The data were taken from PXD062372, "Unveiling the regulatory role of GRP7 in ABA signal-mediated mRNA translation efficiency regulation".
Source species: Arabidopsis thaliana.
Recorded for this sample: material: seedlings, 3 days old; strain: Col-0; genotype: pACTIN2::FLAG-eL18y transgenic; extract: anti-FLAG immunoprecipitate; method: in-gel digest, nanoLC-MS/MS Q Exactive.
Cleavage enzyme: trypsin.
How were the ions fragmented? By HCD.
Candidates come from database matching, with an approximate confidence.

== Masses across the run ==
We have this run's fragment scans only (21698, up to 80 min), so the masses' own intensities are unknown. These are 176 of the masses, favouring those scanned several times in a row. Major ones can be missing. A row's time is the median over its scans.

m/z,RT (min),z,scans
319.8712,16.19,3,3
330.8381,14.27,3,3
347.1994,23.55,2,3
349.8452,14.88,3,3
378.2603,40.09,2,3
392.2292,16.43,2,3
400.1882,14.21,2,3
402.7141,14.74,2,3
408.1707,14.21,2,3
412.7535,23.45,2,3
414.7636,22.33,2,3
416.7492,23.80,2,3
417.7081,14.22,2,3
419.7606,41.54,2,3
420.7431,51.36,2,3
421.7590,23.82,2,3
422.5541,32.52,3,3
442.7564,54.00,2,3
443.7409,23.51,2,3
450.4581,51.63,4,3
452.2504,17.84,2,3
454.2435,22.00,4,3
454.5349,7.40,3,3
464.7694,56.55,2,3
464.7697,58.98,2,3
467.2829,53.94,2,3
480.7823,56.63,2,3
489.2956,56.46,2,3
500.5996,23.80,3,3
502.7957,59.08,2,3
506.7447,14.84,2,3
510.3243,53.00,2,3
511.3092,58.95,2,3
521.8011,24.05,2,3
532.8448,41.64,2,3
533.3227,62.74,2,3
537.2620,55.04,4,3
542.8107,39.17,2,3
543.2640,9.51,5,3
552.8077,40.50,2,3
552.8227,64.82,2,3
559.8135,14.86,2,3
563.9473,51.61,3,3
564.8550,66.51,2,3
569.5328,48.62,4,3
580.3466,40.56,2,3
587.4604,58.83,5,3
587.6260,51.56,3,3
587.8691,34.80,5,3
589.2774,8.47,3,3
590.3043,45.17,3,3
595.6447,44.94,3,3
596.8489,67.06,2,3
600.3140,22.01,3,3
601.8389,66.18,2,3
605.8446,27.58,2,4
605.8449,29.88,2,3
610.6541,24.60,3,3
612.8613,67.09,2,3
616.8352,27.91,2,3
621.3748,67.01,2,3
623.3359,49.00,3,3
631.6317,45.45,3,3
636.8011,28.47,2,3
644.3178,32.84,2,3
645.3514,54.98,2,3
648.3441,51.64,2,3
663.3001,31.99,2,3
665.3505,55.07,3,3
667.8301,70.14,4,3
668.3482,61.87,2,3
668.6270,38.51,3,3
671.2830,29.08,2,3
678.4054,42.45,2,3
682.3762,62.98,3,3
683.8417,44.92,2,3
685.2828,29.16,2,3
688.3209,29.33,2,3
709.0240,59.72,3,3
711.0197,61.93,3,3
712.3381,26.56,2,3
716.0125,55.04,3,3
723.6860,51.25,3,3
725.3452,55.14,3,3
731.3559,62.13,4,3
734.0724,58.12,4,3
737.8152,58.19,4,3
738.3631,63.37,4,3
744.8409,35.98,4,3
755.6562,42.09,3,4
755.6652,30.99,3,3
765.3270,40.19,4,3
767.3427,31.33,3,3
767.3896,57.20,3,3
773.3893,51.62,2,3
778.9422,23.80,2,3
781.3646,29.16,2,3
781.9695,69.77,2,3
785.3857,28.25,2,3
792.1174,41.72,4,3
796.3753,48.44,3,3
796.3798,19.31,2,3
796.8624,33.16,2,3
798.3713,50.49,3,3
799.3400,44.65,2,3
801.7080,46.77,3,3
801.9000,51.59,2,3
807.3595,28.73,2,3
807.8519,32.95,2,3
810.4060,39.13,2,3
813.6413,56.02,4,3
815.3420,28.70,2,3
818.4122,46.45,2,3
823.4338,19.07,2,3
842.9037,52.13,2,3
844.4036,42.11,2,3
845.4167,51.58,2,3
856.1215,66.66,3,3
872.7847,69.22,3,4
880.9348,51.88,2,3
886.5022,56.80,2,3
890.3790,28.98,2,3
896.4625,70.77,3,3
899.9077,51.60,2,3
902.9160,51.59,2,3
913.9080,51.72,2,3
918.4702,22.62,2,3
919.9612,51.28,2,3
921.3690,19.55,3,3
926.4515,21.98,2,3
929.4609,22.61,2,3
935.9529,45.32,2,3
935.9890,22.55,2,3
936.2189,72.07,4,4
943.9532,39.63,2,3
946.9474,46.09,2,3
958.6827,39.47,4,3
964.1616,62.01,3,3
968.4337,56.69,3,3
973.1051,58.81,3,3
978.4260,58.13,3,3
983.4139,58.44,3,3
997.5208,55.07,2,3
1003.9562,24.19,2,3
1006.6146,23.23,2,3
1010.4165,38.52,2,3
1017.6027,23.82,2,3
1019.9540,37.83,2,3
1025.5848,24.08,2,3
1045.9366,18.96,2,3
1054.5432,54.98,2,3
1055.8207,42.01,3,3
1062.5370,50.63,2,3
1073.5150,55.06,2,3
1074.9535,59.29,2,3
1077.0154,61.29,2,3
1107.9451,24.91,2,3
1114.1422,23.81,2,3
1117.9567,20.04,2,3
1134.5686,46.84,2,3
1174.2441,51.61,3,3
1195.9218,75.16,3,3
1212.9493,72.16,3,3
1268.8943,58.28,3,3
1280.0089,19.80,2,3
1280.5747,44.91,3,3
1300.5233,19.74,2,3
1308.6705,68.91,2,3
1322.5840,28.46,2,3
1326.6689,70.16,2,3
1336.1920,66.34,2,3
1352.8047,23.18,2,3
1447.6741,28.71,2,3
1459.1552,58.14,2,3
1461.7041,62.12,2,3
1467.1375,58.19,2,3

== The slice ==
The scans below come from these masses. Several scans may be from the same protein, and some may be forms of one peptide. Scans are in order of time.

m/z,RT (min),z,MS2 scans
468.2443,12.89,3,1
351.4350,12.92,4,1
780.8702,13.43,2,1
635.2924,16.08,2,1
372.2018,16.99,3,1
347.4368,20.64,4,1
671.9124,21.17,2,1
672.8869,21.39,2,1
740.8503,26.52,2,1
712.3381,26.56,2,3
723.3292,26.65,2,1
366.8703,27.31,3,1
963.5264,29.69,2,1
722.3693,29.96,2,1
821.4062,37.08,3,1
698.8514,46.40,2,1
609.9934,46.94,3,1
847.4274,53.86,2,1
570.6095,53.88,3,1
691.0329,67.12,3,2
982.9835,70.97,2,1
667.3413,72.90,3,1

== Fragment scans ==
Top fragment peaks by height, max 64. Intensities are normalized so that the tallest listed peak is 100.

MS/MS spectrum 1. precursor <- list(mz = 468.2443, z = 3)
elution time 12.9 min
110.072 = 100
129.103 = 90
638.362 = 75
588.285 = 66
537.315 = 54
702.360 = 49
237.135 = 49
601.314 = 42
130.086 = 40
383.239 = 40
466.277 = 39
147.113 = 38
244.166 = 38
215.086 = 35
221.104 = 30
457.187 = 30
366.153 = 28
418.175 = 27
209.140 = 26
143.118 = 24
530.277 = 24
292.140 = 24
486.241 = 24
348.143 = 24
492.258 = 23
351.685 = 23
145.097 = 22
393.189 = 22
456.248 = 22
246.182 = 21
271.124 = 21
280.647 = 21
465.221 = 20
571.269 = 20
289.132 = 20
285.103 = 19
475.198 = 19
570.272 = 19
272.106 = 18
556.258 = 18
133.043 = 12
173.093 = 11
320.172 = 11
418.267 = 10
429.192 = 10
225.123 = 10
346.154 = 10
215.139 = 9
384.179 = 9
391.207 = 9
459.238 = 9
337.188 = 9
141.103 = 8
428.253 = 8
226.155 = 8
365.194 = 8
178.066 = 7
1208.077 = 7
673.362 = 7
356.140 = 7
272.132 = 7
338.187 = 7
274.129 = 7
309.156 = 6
Ion assignments:
imm H	110.07
y1-H2O	129.10
y1-NH3	130.09
a1	133.04
y1	147.11
y2	246.18
b2-H2O	271.12
b2-NH3	272.11
b2	289.13
y6^2	351.69
int(AM[+15.9949]H)	356.14
y3	383.24
b3	418.18
int(KELG)	428.25
int(TAM[+15.9949]H)	457.19
y4-CH4SO	466.28
y4	530.28
y5-CH4SO	537.32
b5-H2O	570.27
b5	588.29
y5	601.31
y6-CH4SO	638.36
y6	702.36
Leading candidate: C[+57.0215]KELGITAM[+15.9949]HVK
Reliability: 95%

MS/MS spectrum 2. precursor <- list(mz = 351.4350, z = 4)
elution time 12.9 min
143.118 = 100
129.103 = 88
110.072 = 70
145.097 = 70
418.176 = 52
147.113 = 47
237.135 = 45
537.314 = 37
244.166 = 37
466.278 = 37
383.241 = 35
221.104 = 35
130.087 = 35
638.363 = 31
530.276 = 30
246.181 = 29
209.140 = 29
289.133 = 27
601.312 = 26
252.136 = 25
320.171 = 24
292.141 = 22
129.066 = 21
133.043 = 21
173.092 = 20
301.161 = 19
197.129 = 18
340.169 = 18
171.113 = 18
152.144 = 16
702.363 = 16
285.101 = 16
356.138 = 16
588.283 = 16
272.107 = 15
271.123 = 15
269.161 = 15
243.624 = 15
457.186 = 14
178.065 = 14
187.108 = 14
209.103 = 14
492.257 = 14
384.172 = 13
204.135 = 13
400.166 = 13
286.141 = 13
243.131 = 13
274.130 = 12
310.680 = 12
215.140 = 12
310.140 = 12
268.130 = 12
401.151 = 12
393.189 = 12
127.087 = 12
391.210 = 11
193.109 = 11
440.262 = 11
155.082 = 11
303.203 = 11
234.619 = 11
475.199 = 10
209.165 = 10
Same neutral mass as scan 1, in a different charge state and at about the same time. The peaks in common include that scan's b3, b5, y1, y2, y3, y4, y5 and y6.
Ion assignments:
imm H	110.07
y1-H2O	129.10
y1-NH3	130.09
a1	133.04
y1	147.11
y2	246.18
y5-CH4SO^2	269.16
b2-H2O	271.12
b2-NH3	272.11
b2	289.13
y5^2	301.16
int(AM[+15.9949]H)	356.14
y3	383.24
int(M[+15.9949]HV)	384.17
b3-H2O	400.17
b3-NH3	401.15
b3	418.18
int(TAM[+15.9949]H)	457.19
y4-CH4SO	466.28
y4	530.28
y5-CH4SO	537.31
b5	588.28
y5	601.31
y6-CH4SO	638.36
y6	702.36
Leading candidate: C[+57.0215]KELGITAM[+15.9949]HVK
Reliability: 99%

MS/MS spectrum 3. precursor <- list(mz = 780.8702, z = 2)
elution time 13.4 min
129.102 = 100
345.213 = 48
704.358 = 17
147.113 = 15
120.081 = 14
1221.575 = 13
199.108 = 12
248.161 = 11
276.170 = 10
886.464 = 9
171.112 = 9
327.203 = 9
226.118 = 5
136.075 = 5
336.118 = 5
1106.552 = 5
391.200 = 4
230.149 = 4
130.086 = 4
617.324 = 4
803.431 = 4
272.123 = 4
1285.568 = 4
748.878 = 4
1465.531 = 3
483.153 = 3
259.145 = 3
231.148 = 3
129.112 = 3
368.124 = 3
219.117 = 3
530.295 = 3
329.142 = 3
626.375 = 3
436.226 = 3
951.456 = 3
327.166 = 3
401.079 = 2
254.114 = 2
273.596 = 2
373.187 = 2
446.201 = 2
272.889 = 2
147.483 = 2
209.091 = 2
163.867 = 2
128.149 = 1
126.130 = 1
Ion assignments:
imm F	120.08
y1-H2O	129.10
y1-NH3	130.09
imm Y	136.08
y1	147.11
int(PT-CO)	171.11
int(PT)	199.11
int(QP)	226.12
y2-H2O	230.15
y2	248.16
b2-NH3	259.15
b2	276.17
int(QPT)	327.17
y3-H2O	327.20
int(DGY)	336.12
y3	345.21
int(GYM[+15.9949])	368.12
b3-H2O	373.19
b3	391.20
int(DGYM[+15.9949])	483.15
y5	530.30
y6	617.32
y7	704.36
y8	803.43
y9-CH4SO	886.46
y11-CH4SO	1106.55
y12-CH4SO	1221.58
y12	1285.57
Leading candidate: FKDGYM[+15.9949]VSSGQPTK
Reliability: 99%

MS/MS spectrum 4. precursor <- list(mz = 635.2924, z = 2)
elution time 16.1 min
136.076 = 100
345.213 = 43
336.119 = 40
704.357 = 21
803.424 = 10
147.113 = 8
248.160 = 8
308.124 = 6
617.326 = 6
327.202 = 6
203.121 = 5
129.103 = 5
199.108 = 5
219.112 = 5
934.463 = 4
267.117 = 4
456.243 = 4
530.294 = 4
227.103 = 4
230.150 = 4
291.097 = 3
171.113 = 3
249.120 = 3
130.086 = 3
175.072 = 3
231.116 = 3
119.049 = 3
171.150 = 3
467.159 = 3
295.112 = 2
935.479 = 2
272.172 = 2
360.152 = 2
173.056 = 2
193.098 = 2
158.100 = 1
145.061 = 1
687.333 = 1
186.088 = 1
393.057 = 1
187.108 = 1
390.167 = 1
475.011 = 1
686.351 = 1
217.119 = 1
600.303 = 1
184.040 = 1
Against scan 3, this peptide measures about 291.16 Da lighter. Recurring here: that scan's y1, y2, y3, y5, y6, y7 and y8.
Ion assignments:
y1-H2O	129.10
y1-NH3	130.09
imm Y	136.08
a2	145.06
y1	147.11
int(PT-CO)	171.11
b2	173.06
int(SS)	175.07
int(GQ)	186.09
int(VS)	187.11
int(PT)	199.11
int(MV-CO)	203.12
y2-H2O	230.15
int(MV)	231.12
y2	248.16
int(YM-CO)	267.12
int(YM)	295.11
a3	308.12
y3-H2O	327.20
b3	336.12
y3	345.21
int(SSGQ)	360.15
y4-NH3	456.24
b4	467.16
y5	530.29
y6-NH3	600.30
y6	617.33
y7-H2O	686.35
y7-NH3	687.33
y7	704.36
y8	803.42
y9	934.46
Leading candidate: DGYMVSSGQPTK
Reliability: 99%

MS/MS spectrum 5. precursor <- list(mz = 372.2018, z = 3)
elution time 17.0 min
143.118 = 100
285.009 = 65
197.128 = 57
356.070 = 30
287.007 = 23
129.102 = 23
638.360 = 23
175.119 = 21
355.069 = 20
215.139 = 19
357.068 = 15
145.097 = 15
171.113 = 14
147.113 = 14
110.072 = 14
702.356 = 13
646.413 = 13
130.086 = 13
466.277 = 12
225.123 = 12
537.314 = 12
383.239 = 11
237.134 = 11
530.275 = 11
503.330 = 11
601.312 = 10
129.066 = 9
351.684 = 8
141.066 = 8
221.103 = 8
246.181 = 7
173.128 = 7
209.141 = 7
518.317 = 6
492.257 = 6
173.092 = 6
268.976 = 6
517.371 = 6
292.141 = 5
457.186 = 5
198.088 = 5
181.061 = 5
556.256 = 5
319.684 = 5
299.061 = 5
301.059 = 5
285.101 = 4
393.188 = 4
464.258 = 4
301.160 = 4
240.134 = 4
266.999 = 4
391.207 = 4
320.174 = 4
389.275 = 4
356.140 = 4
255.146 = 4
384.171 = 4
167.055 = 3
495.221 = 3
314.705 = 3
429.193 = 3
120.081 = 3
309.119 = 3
Relative to scan 2, the neutral mass is about 288.13 Da lighter. The peaks in common include that scan's y1, y2, y3, y4, y5, y5^2 and y6.
Ion assignments:
imm H	110.07
y1-H2O	129.10
y1-NH3	130.09
y1	147.11
a2	215.14
b2-H2O	225.12
y2	246.18
y5^2	301.16
y6-CH4SO^2	319.68
y6^2	351.68
y3	383.24
y4-CH4SO	466.28
y4	530.28
y5-CH4SO	537.31
y5	601.31
y6-CH4SO	638.36
y6	702.36
Leading candidate: ELGITAM[+15.9949]HVK
Reliability: 99%

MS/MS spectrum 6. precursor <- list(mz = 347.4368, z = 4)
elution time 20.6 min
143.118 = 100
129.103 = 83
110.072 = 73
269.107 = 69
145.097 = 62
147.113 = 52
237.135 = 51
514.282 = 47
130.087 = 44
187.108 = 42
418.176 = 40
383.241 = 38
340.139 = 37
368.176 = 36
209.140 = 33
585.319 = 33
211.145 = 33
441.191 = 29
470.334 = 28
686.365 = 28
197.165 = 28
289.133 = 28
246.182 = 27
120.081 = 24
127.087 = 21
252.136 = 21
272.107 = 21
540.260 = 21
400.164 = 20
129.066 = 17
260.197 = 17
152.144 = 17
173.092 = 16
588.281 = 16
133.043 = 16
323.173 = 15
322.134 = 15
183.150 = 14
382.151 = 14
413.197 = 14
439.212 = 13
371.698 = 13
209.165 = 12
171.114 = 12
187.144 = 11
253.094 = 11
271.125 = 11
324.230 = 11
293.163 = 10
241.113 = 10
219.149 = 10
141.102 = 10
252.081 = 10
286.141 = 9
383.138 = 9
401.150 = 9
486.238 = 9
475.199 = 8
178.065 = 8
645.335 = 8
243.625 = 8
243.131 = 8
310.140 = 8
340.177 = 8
Relative to scan 2, the neutral mass is about 15.99 Da lighter. Recurring here: scan 2's b2, b3, b5, y1, y2 and y3. Moved by the same mass, divided by the ion's charge: scan 2's y4 to 514.28, y5 to 585.32, y5^2 to 293.16, y6 to 686.37.
Ion assignments:
imm H	110.07
y1-H2O	129.10
y1-NH3	130.09
a1	133.04
y1	147.11
y2	246.18
b2-H2O	271.13
b2-NH3	272.11
b2	289.13
y5^2	293.16
int(MHV)	368.18
y3	383.24
b3-H2O	400.16
b3-NH3	401.15
b3	418.18
int(AMHV)	439.21
int(TAMH)	441.19
y4	514.28
y5	585.32
b5	588.28
y6	686.37
Leading candidate: C[+57.0215]KELGITAMHVK
Reliability: 99%

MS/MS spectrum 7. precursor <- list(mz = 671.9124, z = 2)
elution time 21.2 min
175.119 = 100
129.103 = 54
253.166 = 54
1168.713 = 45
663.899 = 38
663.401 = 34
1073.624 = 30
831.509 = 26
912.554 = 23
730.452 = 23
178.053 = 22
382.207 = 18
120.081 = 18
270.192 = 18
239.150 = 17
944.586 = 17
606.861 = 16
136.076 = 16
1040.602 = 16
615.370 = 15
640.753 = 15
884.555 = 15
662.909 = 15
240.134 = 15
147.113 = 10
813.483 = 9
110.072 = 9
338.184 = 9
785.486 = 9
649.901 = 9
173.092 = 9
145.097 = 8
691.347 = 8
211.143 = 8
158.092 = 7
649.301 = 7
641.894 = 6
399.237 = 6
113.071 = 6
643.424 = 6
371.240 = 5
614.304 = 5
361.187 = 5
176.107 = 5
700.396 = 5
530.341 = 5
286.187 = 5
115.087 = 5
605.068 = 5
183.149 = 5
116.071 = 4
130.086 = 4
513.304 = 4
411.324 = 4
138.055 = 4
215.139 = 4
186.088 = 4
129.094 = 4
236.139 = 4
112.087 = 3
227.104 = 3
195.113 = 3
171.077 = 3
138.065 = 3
Ion assignments:
imm R-NH3	112.09
y1-NH3	158.09
y1	175.12
int(LT)	215.14
b2-NH3	253.17
b2	270.19
y2-NH3	286.19
a3	371.24
b3-NH3	382.21
b3	399.24
y4	530.34
y10-NH3^2	606.86
y10^2	615.37
y5	643.42
precursor-H2O^2	662.91
precursor-NH3^2	663.40
precursor-NH3^2+i	663.90
b6	700.40
y6	730.45
a7	785.49
b7	813.48
y7	831.51
a8	884.56
b8	912.55
y8	944.59
b9	1040.60
y9	1073.62
b10	1168.71
Leading candidate: IRELTSLVQKR
Reliability: 99%

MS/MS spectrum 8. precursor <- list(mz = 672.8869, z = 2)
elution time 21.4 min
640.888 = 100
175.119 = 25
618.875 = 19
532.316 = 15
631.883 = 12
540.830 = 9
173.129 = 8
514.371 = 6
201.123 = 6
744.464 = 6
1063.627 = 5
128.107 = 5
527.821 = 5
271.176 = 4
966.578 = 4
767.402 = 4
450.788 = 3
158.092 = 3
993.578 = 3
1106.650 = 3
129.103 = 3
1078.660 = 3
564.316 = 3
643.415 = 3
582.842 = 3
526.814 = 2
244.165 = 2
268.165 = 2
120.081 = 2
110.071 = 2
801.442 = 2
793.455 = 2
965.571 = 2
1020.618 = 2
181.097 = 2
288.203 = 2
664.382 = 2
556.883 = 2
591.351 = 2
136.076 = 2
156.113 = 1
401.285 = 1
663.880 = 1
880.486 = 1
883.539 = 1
Ion assignments:
y1-NH3	158.09
a2	173.13
y1	175.12
b2	201.12
y2-NH3	271.18
y2	288.20
y3	401.29
y7^2	450.79
y4	514.37
y9-NH3^2	564.32
precursor-CH4SO^2	640.89
y5	643.42
precursor-H2O^2	663.88
y6	744.46
b7-CH4SO	767.40
b8-CH4SO	880.49
y7-NH3	883.54
b9-CH4SO	993.58
Leading candidate: VTPM[+15.9949]RTEIIIR
Reliability: 99%

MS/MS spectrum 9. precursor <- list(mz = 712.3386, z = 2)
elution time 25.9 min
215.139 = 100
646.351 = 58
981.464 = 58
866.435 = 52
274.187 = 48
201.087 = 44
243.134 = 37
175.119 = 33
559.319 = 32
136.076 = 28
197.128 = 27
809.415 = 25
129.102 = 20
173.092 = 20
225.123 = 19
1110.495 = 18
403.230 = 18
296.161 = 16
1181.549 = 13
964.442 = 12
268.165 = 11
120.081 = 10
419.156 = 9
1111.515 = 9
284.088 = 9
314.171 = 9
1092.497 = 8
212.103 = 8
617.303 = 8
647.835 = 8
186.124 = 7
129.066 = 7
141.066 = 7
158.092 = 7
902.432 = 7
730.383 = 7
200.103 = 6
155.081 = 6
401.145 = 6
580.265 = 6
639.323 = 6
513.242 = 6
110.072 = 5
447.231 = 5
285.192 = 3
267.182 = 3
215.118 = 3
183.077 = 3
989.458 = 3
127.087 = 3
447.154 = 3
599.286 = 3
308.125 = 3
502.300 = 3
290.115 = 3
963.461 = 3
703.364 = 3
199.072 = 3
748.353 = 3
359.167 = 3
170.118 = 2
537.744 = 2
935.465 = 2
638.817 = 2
Ion assignments:
imm Y	136.08
y1-NH3	158.09
int(AE-CO)	173.09
y1	175.12
int(AE-H2O)	183.08
int(AE)	201.09
a2	215.14
b2-H2O	225.12
b2	243.13
y2	274.19
int(GYS-H2O)	290.12
b3-H2O	296.16
int(GYS)	308.13
b3	314.17
y3	403.23
y4	502.30
y5	559.32
y12-H2O^2	638.82
y6	646.35
y7	809.42
y8	866.44
y9-H2O	963.46
y9-NH3	964.44
y9	981.46
y10-H2O	1092.50
y11	1181.55
Leading candidate: ELAEDGYSGVEVR
Reliability: 99%

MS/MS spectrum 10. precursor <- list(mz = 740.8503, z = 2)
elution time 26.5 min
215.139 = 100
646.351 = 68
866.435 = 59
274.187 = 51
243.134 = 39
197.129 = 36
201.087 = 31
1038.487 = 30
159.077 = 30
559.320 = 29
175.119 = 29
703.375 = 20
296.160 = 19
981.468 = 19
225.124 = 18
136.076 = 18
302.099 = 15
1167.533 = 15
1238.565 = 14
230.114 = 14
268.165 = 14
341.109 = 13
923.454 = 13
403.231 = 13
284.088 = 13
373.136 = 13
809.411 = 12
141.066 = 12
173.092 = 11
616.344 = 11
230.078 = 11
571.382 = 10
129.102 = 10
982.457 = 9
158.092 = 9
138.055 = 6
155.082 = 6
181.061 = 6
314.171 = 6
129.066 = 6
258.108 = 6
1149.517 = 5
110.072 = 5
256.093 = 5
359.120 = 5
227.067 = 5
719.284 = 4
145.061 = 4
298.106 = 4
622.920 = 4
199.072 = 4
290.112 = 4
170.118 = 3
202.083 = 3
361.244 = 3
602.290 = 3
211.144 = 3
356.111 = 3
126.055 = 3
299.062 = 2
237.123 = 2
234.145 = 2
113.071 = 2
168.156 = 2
Ion assignments:
imm Y	136.08
int(SG)	145.06
y1-NH3	158.09
int(AE-CO)	173.09
y1	175.12
int(AE)	201.09
int(D[+57.0215]G-CO)	202.08
a2	215.14
b2-H2O	225.12
int(D[+57.0215]G)	230.08
b2	243.13
y2	274.19
int(ED[+57.0215]-H2O)	284.09
b3-H2O	296.16
int(ED[+57.0215])	302.10
b3	314.17
int(ED[+57.0215]G-H2O)	341.11
int(ED[+57.0215]G)	359.12
int(AED[+57.0215])	373.14
y3	403.23
y5	559.32
y6	646.35
y7	809.41
y8	866.44
y9	1038.49
y10-H2O	1149.52
y10	1167.53
y11	1238.57
Leading candidate: ELAED[+57.0215]GYSGVEVR
Reliability: 40%
Could also be: ELAE[+57.0215]DGYSGVEVR, probability 35%
The site of the modification is ambiguous.

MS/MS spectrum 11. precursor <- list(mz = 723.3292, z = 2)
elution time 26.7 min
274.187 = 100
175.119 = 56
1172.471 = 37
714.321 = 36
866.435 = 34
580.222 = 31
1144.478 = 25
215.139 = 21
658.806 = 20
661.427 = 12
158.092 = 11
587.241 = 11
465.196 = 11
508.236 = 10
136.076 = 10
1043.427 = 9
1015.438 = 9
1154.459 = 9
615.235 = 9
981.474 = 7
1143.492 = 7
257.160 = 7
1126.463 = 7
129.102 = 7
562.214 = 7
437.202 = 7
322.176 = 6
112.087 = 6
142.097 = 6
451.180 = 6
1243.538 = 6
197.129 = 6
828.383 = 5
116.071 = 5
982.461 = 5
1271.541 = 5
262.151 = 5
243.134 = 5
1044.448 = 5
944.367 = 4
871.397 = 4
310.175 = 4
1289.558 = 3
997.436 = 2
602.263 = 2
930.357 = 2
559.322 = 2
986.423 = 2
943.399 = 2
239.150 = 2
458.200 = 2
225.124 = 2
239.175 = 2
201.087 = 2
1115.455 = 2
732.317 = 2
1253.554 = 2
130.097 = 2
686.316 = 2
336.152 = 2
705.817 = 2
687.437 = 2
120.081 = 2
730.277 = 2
Ion assignments: no assignments
Leading candidate: unassigned

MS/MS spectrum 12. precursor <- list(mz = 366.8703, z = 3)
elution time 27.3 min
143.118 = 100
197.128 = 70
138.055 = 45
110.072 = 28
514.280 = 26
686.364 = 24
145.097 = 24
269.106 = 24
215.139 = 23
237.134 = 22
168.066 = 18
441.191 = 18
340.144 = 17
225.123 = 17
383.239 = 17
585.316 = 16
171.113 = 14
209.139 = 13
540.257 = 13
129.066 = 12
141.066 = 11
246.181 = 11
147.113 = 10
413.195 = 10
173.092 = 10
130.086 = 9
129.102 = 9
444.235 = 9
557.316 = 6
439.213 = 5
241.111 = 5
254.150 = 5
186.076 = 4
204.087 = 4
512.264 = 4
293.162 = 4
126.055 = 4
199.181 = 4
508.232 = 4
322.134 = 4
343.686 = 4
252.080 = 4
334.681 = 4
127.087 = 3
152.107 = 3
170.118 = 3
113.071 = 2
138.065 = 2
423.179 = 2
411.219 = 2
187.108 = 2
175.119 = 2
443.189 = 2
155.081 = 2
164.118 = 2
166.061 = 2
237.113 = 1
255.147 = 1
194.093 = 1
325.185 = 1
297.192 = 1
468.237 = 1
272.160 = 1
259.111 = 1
Relative to scan 5, the neutral mass is about 15.99 Da lighter. The peaks in common include scan 5's y1, y2 and y3. Shifted by that mass, divided by the ion's charge: scan 5's y5^2 to 293.16, y6 to 686.36, y6^2 to 343.69.
Ion assignments:
imm H	110.07
y1-H2O	129.10
y1-NH3	130.09
y1	147.11
a2	215.14
b2-H2O	225.12
y2	246.18
a3	272.16
y5^2	293.16
y6-H2O^2	334.68
int(AMH)	340.14
y6^2	343.69
y3	383.24
int(AMHV)	439.21
int(TAMH)	441.19
y6	686.36
Leading candidate: ELGITAMHVK
Reliability: 99%

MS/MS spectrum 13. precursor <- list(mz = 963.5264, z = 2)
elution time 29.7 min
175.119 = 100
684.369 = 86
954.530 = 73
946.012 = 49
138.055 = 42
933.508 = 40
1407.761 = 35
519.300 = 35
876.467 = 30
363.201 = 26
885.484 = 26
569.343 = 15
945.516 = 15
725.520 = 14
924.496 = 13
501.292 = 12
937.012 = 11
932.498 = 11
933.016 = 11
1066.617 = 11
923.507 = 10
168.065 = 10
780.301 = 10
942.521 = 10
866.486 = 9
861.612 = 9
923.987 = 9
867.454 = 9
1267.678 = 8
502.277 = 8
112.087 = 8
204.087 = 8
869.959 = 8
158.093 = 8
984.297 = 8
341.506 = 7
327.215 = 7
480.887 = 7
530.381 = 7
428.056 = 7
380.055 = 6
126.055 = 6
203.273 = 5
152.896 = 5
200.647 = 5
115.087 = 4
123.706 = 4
Ion assignments:
imm R-NH3	112.09
y1-NH3	158.09
y1	175.12
b3	327.22
y4-H2O	501.29
y4-NH3	502.28
y4	519.30
b5	569.34
b6	684.37
b8-H2O	866.49
b8-NH3	867.45
y15-NH3^2	869.96
b16^2	876.47
y8	945.52
precursor-H2O^2	954.53
b13	1407.76
Leading candidate: IGRIEDVTPIPTDSTRR
Reliability: 90%

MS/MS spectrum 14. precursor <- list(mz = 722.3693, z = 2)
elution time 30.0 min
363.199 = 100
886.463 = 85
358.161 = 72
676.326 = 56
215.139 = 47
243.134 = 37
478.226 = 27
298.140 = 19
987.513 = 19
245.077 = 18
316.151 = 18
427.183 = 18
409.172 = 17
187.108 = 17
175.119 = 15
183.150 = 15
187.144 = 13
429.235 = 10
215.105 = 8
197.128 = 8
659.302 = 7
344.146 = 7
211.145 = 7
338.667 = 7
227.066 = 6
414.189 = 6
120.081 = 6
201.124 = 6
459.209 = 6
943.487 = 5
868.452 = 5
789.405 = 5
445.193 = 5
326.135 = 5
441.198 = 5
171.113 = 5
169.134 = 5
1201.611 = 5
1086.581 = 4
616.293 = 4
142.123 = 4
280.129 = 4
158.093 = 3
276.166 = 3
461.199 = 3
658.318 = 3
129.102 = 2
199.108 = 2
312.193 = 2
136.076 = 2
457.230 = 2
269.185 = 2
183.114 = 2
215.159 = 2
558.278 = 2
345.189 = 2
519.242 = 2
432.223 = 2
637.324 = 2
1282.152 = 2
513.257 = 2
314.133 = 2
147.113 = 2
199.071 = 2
Ion assignments:
y1-NH3	158.09
int(TP-CO)	171.11
y1	175.12
int(VT-H2O)	183.11
int(PI-CO)	183.15
int(TP)	199.11
int(VT)	201.12
int(PI)	211.15
a2	215.14
int(ED-H2O)	227.07
b2	243.13
int(ED)	245.08
y2	276.17
int(DVT-H2O)	298.14
int(TPI)	312.19
int(PTD)	314.13
int(DVT)	316.15
int(EDV-H2O)	326.14
y6^2	338.67
int(EDV)	344.15
y3-H2O	345.19
b3	358.16
y3	363.20
a4	429.24
int(EDVT)	445.19
b4	457.23
y4-NH3	461.20
y4	478.23
b5	558.28
b6-H2O	637.32
y6-H2O	658.32
y6-NH3	659.30
y6	676.33
y7	789.41
y8-H2O	868.45
y8	886.46
y9	987.51
y10	1086.58
y11	1201.61
Leading candidate: IEDVTPIPTDSTR
Reliability: 99%

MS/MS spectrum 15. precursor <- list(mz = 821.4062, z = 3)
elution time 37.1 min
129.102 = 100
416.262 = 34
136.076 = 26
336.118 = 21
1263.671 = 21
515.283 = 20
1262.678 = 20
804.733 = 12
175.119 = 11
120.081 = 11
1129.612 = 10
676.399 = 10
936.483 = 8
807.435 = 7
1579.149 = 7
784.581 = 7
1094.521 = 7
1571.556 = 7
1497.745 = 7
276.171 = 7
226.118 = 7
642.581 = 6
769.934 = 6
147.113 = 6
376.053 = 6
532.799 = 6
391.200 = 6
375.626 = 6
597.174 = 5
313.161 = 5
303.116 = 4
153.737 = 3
Ion assignments:
imm F	120.08
imm Y	136.08
y1	175.12
b2	276.17
int(DGY)	336.12
b3	391.20
y4	416.26
y9^2	532.80
y7	807.44
y8	936.48
y11	1262.68
y11+i	1263.67
Leading candidate: FKDGYMVSSGQPTKEYIDAAVR
Reliability: 90%

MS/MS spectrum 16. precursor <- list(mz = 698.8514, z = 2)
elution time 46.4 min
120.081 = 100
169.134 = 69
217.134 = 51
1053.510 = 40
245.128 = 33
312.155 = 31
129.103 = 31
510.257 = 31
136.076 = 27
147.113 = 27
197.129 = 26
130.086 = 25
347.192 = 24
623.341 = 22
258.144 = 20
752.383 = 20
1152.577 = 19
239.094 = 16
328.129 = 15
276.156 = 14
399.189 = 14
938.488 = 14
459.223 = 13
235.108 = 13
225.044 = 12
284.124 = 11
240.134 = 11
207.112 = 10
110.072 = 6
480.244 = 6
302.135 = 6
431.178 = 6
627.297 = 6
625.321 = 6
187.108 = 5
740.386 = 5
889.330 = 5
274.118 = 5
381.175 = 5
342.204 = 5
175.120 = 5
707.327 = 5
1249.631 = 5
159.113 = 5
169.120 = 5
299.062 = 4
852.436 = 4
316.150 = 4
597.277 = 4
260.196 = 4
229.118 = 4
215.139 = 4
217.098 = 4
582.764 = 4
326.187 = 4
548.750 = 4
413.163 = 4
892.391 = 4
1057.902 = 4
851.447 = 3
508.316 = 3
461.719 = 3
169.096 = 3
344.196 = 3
Ion assignments:
imm F	120.08
y1-H2O	129.10
y1-NH3	130.09
imm Y	136.08
y1	147.11
int(SV-CO)	159.11
int(SV-H2O)	169.10
int(PV-CO)	169.13
int(SV)	187.11
int(PV)	197.13
int(YA-CO)	207.11
a2	217.13
int(VE)	229.12
int(YA)	235.11
b2	245.13
y2-H2O	258.14
y2	276.16
int(VDS-H2O)	284.12
int(VDS)	302.14
int(PVD)	312.16
int(SVE)	316.15
b3-H2O	326.19
int(VEL)	342.20
b3	344.20
y3	347.19
int(PVDS)	399.19
int(DSVE)	431.18
b4	459.22
y4	510.26
y5	623.34
y11^2	625.32
int(PVDSVE)	627.30
y6	752.38
y7	851.45
y8	938.49
y9	1053.51
y10	1152.58
y11	1249.63
Leading candidate: FPVDSVELYAEK
Reliability: 99%

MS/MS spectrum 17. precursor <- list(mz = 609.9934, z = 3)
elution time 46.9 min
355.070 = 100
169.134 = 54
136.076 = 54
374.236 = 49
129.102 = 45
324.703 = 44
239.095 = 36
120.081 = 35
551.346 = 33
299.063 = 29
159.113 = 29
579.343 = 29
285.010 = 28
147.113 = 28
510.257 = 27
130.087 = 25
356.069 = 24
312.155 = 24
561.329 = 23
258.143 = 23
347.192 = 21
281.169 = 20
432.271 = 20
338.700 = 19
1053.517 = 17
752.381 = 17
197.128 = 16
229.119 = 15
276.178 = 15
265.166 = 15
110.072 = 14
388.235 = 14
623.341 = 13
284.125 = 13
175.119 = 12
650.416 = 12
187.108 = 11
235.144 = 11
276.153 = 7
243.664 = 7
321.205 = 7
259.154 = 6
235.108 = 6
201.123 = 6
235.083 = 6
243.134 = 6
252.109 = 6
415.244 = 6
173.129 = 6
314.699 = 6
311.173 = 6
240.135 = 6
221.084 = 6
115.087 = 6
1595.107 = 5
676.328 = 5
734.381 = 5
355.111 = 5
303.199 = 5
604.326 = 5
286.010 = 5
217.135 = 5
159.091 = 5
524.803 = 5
Compared with scan 16, the neutral mass is about 431.27 Da heavier. Shared peaks include scan 16's y1, y2, y3, y4, y5, y6 and y9.
Ion assignments:
imm F	120.08
y1-H2O	129.10
y1-NH3	130.09
imm Y	136.08
y1	147.11
y2-H2O	258.14
y2	276.15
a2	276.18
b4-H2O^2	281.17
int(PVD)	312.16
b5^2	338.70
y3	347.19
b6^2	388.24
b3-NH3	415.24
b3	432.27
y4	510.26
a4	551.35
b4-H2O	561.33
b4	579.34
y5	623.34
y6	752.38
y9	1053.52
Leading candidate: RFKFPVDSVELYAEK
Reliability: 99%

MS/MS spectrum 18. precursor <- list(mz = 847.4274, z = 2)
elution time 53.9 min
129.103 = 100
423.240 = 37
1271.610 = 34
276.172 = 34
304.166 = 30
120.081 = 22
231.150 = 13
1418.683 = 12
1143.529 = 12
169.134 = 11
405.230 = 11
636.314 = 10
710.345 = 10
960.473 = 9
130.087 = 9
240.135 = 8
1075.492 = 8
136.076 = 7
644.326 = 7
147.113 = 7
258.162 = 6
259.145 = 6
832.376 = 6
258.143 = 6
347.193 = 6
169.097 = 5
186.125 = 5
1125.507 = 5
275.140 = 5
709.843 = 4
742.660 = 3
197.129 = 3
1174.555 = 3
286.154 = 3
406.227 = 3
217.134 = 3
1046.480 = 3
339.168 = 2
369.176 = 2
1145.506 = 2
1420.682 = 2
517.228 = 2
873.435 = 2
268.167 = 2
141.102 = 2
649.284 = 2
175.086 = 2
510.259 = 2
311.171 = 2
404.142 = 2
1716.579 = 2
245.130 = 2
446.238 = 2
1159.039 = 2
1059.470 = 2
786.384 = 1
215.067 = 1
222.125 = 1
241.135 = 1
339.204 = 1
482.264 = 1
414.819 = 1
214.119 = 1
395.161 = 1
Against scan 17, the neutral mass is about 134.12 Da lighter. Shared peaks include that scan's y1, y3 and y4.
Ion assignments:
imm F	120.08
y1-H2O	129.10
y1-NH3	130.09
imm Y	136.08
y1	147.11
int(PV-CO)	169.13
int(PV)	197.13
int(FP-CO)	217.13
int(FP)	245.13
y2-H2O	258.14
b2-H2O	258.16
b2-NH3	259.15
b2	276.17
y3	347.19
b3-H2O	405.23
b3	423.24
y4	510.26
y11^2	636.31
int(PVDSVE[+21.9819])	649.28
b12^2	709.84
y7	873.44
y8	960.47
y9	1075.49
y10	1174.56
y11	1271.61
b12	1418.68
Leading candidate: FKFPVDSVELYAEK, carrying a sodium ion in place of a proton (+21.982 Da) at an undetermined site
Reliability: 90%

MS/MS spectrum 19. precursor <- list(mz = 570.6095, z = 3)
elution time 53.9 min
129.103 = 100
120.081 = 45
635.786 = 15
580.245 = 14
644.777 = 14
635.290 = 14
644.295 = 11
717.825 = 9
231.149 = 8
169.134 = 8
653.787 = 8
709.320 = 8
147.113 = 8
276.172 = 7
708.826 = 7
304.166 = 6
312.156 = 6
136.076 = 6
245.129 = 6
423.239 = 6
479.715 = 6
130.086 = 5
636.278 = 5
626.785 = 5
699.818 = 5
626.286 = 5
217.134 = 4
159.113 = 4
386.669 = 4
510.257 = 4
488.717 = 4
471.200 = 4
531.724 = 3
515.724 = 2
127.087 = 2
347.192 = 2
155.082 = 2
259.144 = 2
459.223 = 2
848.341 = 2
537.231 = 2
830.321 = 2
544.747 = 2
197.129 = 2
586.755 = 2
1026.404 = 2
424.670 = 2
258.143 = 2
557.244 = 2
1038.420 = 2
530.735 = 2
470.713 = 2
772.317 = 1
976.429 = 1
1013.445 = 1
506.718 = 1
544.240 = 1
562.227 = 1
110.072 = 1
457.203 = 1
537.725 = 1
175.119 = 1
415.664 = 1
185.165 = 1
Compared with scan 18, this peptide measures about 15.97 Da heavier. Recurring here: scan 18's b2, b3, y1, y3 and y4. Moved by the same mass, divided by the ion's charge: that scan's b12^2 to 717.83, y8 to 976.43, y11^2 to 644.30.
Ion assignments:
imm F	120.08
y1-H2O	129.10
y1-NH3	130.09
imm Y	136.08
y1	147.11
int(PV-CO)	169.13
int(PV)	197.13
int(FP-CO)	217.13
int(FP)	245.13
y2-H2O	258.14
b2-NH3	259.14
b2	276.17
int(PVD)	312.16
y3	347.19
y6-H2O^2	386.67
b3	423.24
int(FPVD)	459.22
y8-H2O^2	479.72
y8^2	488.72
y4	510.26
y9-H2O^2	537.23
y9-NH3^2	537.73
b9^2	544.24
b9^2+i	544.75
y10-H2O^2	586.76
y11-H2O^2	635.29
y11-NH3^2	635.79
y11^2	644.30
b12-H2O^2	708.83
b12-NH3^2	709.32
b12^2	717.83
y6-H2O	772.32
y8	976.43
Leading candidate: FKFPVDSVELYAEK with a potassium ion in place of a proton (+37.956 Da) (unlocalised)
Reliability: 90%

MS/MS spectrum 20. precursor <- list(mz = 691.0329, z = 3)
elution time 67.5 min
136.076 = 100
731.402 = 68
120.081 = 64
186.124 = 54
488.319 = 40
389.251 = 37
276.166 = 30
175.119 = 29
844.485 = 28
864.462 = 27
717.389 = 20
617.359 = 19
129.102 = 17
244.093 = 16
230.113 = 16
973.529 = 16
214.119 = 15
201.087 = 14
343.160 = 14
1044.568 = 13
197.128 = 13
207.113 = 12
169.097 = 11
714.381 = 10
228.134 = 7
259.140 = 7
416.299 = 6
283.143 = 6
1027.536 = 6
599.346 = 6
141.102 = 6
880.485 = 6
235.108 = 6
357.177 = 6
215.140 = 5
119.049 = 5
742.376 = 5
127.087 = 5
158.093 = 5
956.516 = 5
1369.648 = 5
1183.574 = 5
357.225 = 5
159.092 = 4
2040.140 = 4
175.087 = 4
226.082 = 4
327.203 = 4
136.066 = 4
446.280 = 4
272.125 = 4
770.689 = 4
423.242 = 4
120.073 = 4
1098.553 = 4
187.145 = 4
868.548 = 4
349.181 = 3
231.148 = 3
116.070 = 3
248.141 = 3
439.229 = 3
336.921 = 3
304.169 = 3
Ion assignments:
imm F	120.08
imm Y	136.08
y1-NH3	158.09
y1	175.12
y3-H2O^2	186.12
int(LT-CO)	187.15
int(LT-H2O)	197.13
int(AE)	201.09
int(YA-CO)	207.11
int(LT)	215.14
int(NE-H2O)	226.08
int(LN)	228.13
int(YA)	235.11
int(NE)	244.09
b2-NH3	259.14
int(DGV)	272.13
b2	276.17
int(NEV)	343.16
int(ELN)	357.18
b3-H2O	357.23
y3	389.25
b4	446.28
y4	488.32
y5-H2O	599.35
y5	617.36
y6-NH3	714.38
b7	717.39
y6	731.40
y7	844.49
b8	864.46
y8-NH3	956.52
y8	973.53
b9	1027.54
y9	1044.57
b10	1098.55
Leading candidate: KFVADGVFYAELNEVLTR
Reliability: 99%
Another precursor seems to contribute: NVLTQFWGMDFTTDKLR (3+, m/z 691.35): b2 214.12, b3 327.20, y3 416.30, y7 880.49, y10 1183.57, y11 1369.65

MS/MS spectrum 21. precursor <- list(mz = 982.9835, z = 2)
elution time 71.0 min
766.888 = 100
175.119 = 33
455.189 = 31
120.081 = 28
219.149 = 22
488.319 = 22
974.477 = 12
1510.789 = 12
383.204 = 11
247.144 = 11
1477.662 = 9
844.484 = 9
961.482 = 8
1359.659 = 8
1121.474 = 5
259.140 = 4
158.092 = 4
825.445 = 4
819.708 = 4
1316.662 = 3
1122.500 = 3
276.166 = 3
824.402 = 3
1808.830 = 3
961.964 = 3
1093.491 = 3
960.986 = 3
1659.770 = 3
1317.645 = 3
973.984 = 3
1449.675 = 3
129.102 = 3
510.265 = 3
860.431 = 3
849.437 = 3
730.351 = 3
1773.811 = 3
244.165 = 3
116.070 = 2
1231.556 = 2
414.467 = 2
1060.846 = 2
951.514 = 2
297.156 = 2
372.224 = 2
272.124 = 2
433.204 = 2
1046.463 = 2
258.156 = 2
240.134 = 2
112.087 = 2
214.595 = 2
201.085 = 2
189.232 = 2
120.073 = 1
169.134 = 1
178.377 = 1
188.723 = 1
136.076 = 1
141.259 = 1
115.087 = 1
Ion assignments:
imm R-NH3	112.09
imm F	120.08
imm Y	136.08
y1-NH3	158.09
y1	175.12
int(AE)	201.09
a2	219.15
b2	247.14
y2-H2O	258.16
y2-NH3	259.14
y2	276.17
y3-NH3	372.22
b4	455.19
y4	488.32
y14^2	824.40
y7	844.48
precursor-H2O^2	973.98
precursor-NH3^2	974.48
b13	1477.66
y13	1510.79
Leading candidate: FVADGVFYAELNEVLTR and a sodium ion in place of a proton (+21.982 Da), position not fixed by the fragments
Reliability: 40%

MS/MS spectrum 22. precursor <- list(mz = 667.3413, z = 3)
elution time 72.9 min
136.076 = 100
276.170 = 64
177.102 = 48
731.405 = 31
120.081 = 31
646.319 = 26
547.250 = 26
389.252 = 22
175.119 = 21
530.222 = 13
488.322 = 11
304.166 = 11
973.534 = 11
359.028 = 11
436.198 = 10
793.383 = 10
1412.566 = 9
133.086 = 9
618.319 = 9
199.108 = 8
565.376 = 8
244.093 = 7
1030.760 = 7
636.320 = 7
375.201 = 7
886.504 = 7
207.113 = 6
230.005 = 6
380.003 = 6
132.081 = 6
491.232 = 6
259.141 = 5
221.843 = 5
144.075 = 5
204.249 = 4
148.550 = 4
Relative to scan 20, the neutral mass is about 71.07 Da lighter. Recurring here: scan 20's y1, y3, y4, y6 and y8. Shifted by that mass: that scan's b4 to 375.20 (b3 here), b7 to 646.32 (b6 here), b8 to 793.38 (b7 here).
Ion assignments:
imm F	120.08
imm Y	136.08
y1	175.12
a1	177.10
int(NE)	244.09
y2-NH3	259.14
y2	276.17
b2	304.17
b3	375.20
y3	389.25
y4	488.32
b5	547.25
b6	646.32
y6	731.41
b7	793.38
y8	973.53
Leading candidate: [+57.0215]-FVADGVFYAELNEVLTR
Reliability: 75%

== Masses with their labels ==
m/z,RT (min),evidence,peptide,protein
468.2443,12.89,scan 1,C[+57.0215]KELGITAM[+15.9949]HVK,RPS14A (or a close relative)
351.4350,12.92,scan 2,C[+57.0215]KELGITAM[+15.9949]HVK,RPS14A (or a close relative)
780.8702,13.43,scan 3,FKDGYM[+15.9949]VSSGQPTK,RPS3A (or a close relative)
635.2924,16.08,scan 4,DGYMVSSGQPTK,RPS3A (or a close relative)
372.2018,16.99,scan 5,ELGITAM[+15.9949]HVK,RPS14A (or a close relative)
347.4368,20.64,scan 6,C[+57.0215]KELGITAMHVK,RPS14A (or a close relative)
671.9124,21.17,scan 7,IRELTSLVQKR,RPS3A (or a close relative)
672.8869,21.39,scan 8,VTPM[+15.9949]RTEIIIR,RPS3A (or a close relative)
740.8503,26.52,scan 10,ELAED[+57.0215]GYSGVEVR (only a guess),"RPS3A (or a close relative), if the peptide is right"
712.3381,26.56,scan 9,ELAEDGYSGVEVR,RPS3A (or a close relative)
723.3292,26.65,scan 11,no label,-
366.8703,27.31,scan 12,ELGITAMHVK,RPS14A (or a close relative)
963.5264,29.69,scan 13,IGRIEDVTPIPTDSTRR,RPS14A (or a close relative)
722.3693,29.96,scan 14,IEDVTPIPTDSTR,RPS14A (or a close relative)
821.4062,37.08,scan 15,FKDGYMVSSGQPTKEYIDAAVR,RPS3A (or a close relative)
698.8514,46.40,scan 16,FPVDSVELYAEK,RPS3A (or a close relative)
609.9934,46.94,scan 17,RFKFPVDSVELYAEK,RPS3A (or a close relative)
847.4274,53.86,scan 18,"FKFPVDSVELYAEK, carrying a sodium ion in place of a proton (+21.982 Da) at an undetermined site",RPS3A (or a close relative)
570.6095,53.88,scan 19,FKFPVDSVELYAEK with a potassium ion in place of a proton (+37.956 Da) (unlocalised),RPS3A (or a close relative)
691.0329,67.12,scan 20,KFVADGVFYAELNEVLTR,RPS3A (or a close relative)
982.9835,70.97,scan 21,FVADGVFYAELNEVLTR + a sodium ion in place of a proton (+21.982 Da) (site open) (only a guess),"RPS3A (or a close relative), if the peptide is right"
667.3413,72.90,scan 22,[+57.0215]-FVADGVFYAELNEVLTR (uncertain),"RPS3A (or a close relative), if the peptide is right"

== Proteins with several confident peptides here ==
- Scans 1, 2, 5, 6, 12, 13 and 14: 4 peptides of Small ribosomal subunit protein uS11z (RPS14A, Q9SIH0). These scans cover residues 84-95 and 125-141 of its 150 residues. Each could also come from a close relative.
- Scans 3, 4, 7, 8, 9, 15, 16, 17, 18, 19 and 20: 10 peptides of Small ribosomal subunit protein uS3z (RPS3A, Q9SIP7). These scans cover residues 10-51, 66-90 and 152-173 of its 250 residues. Each could also come from a close relative. Scans 10, 21 and 22 may belong here too.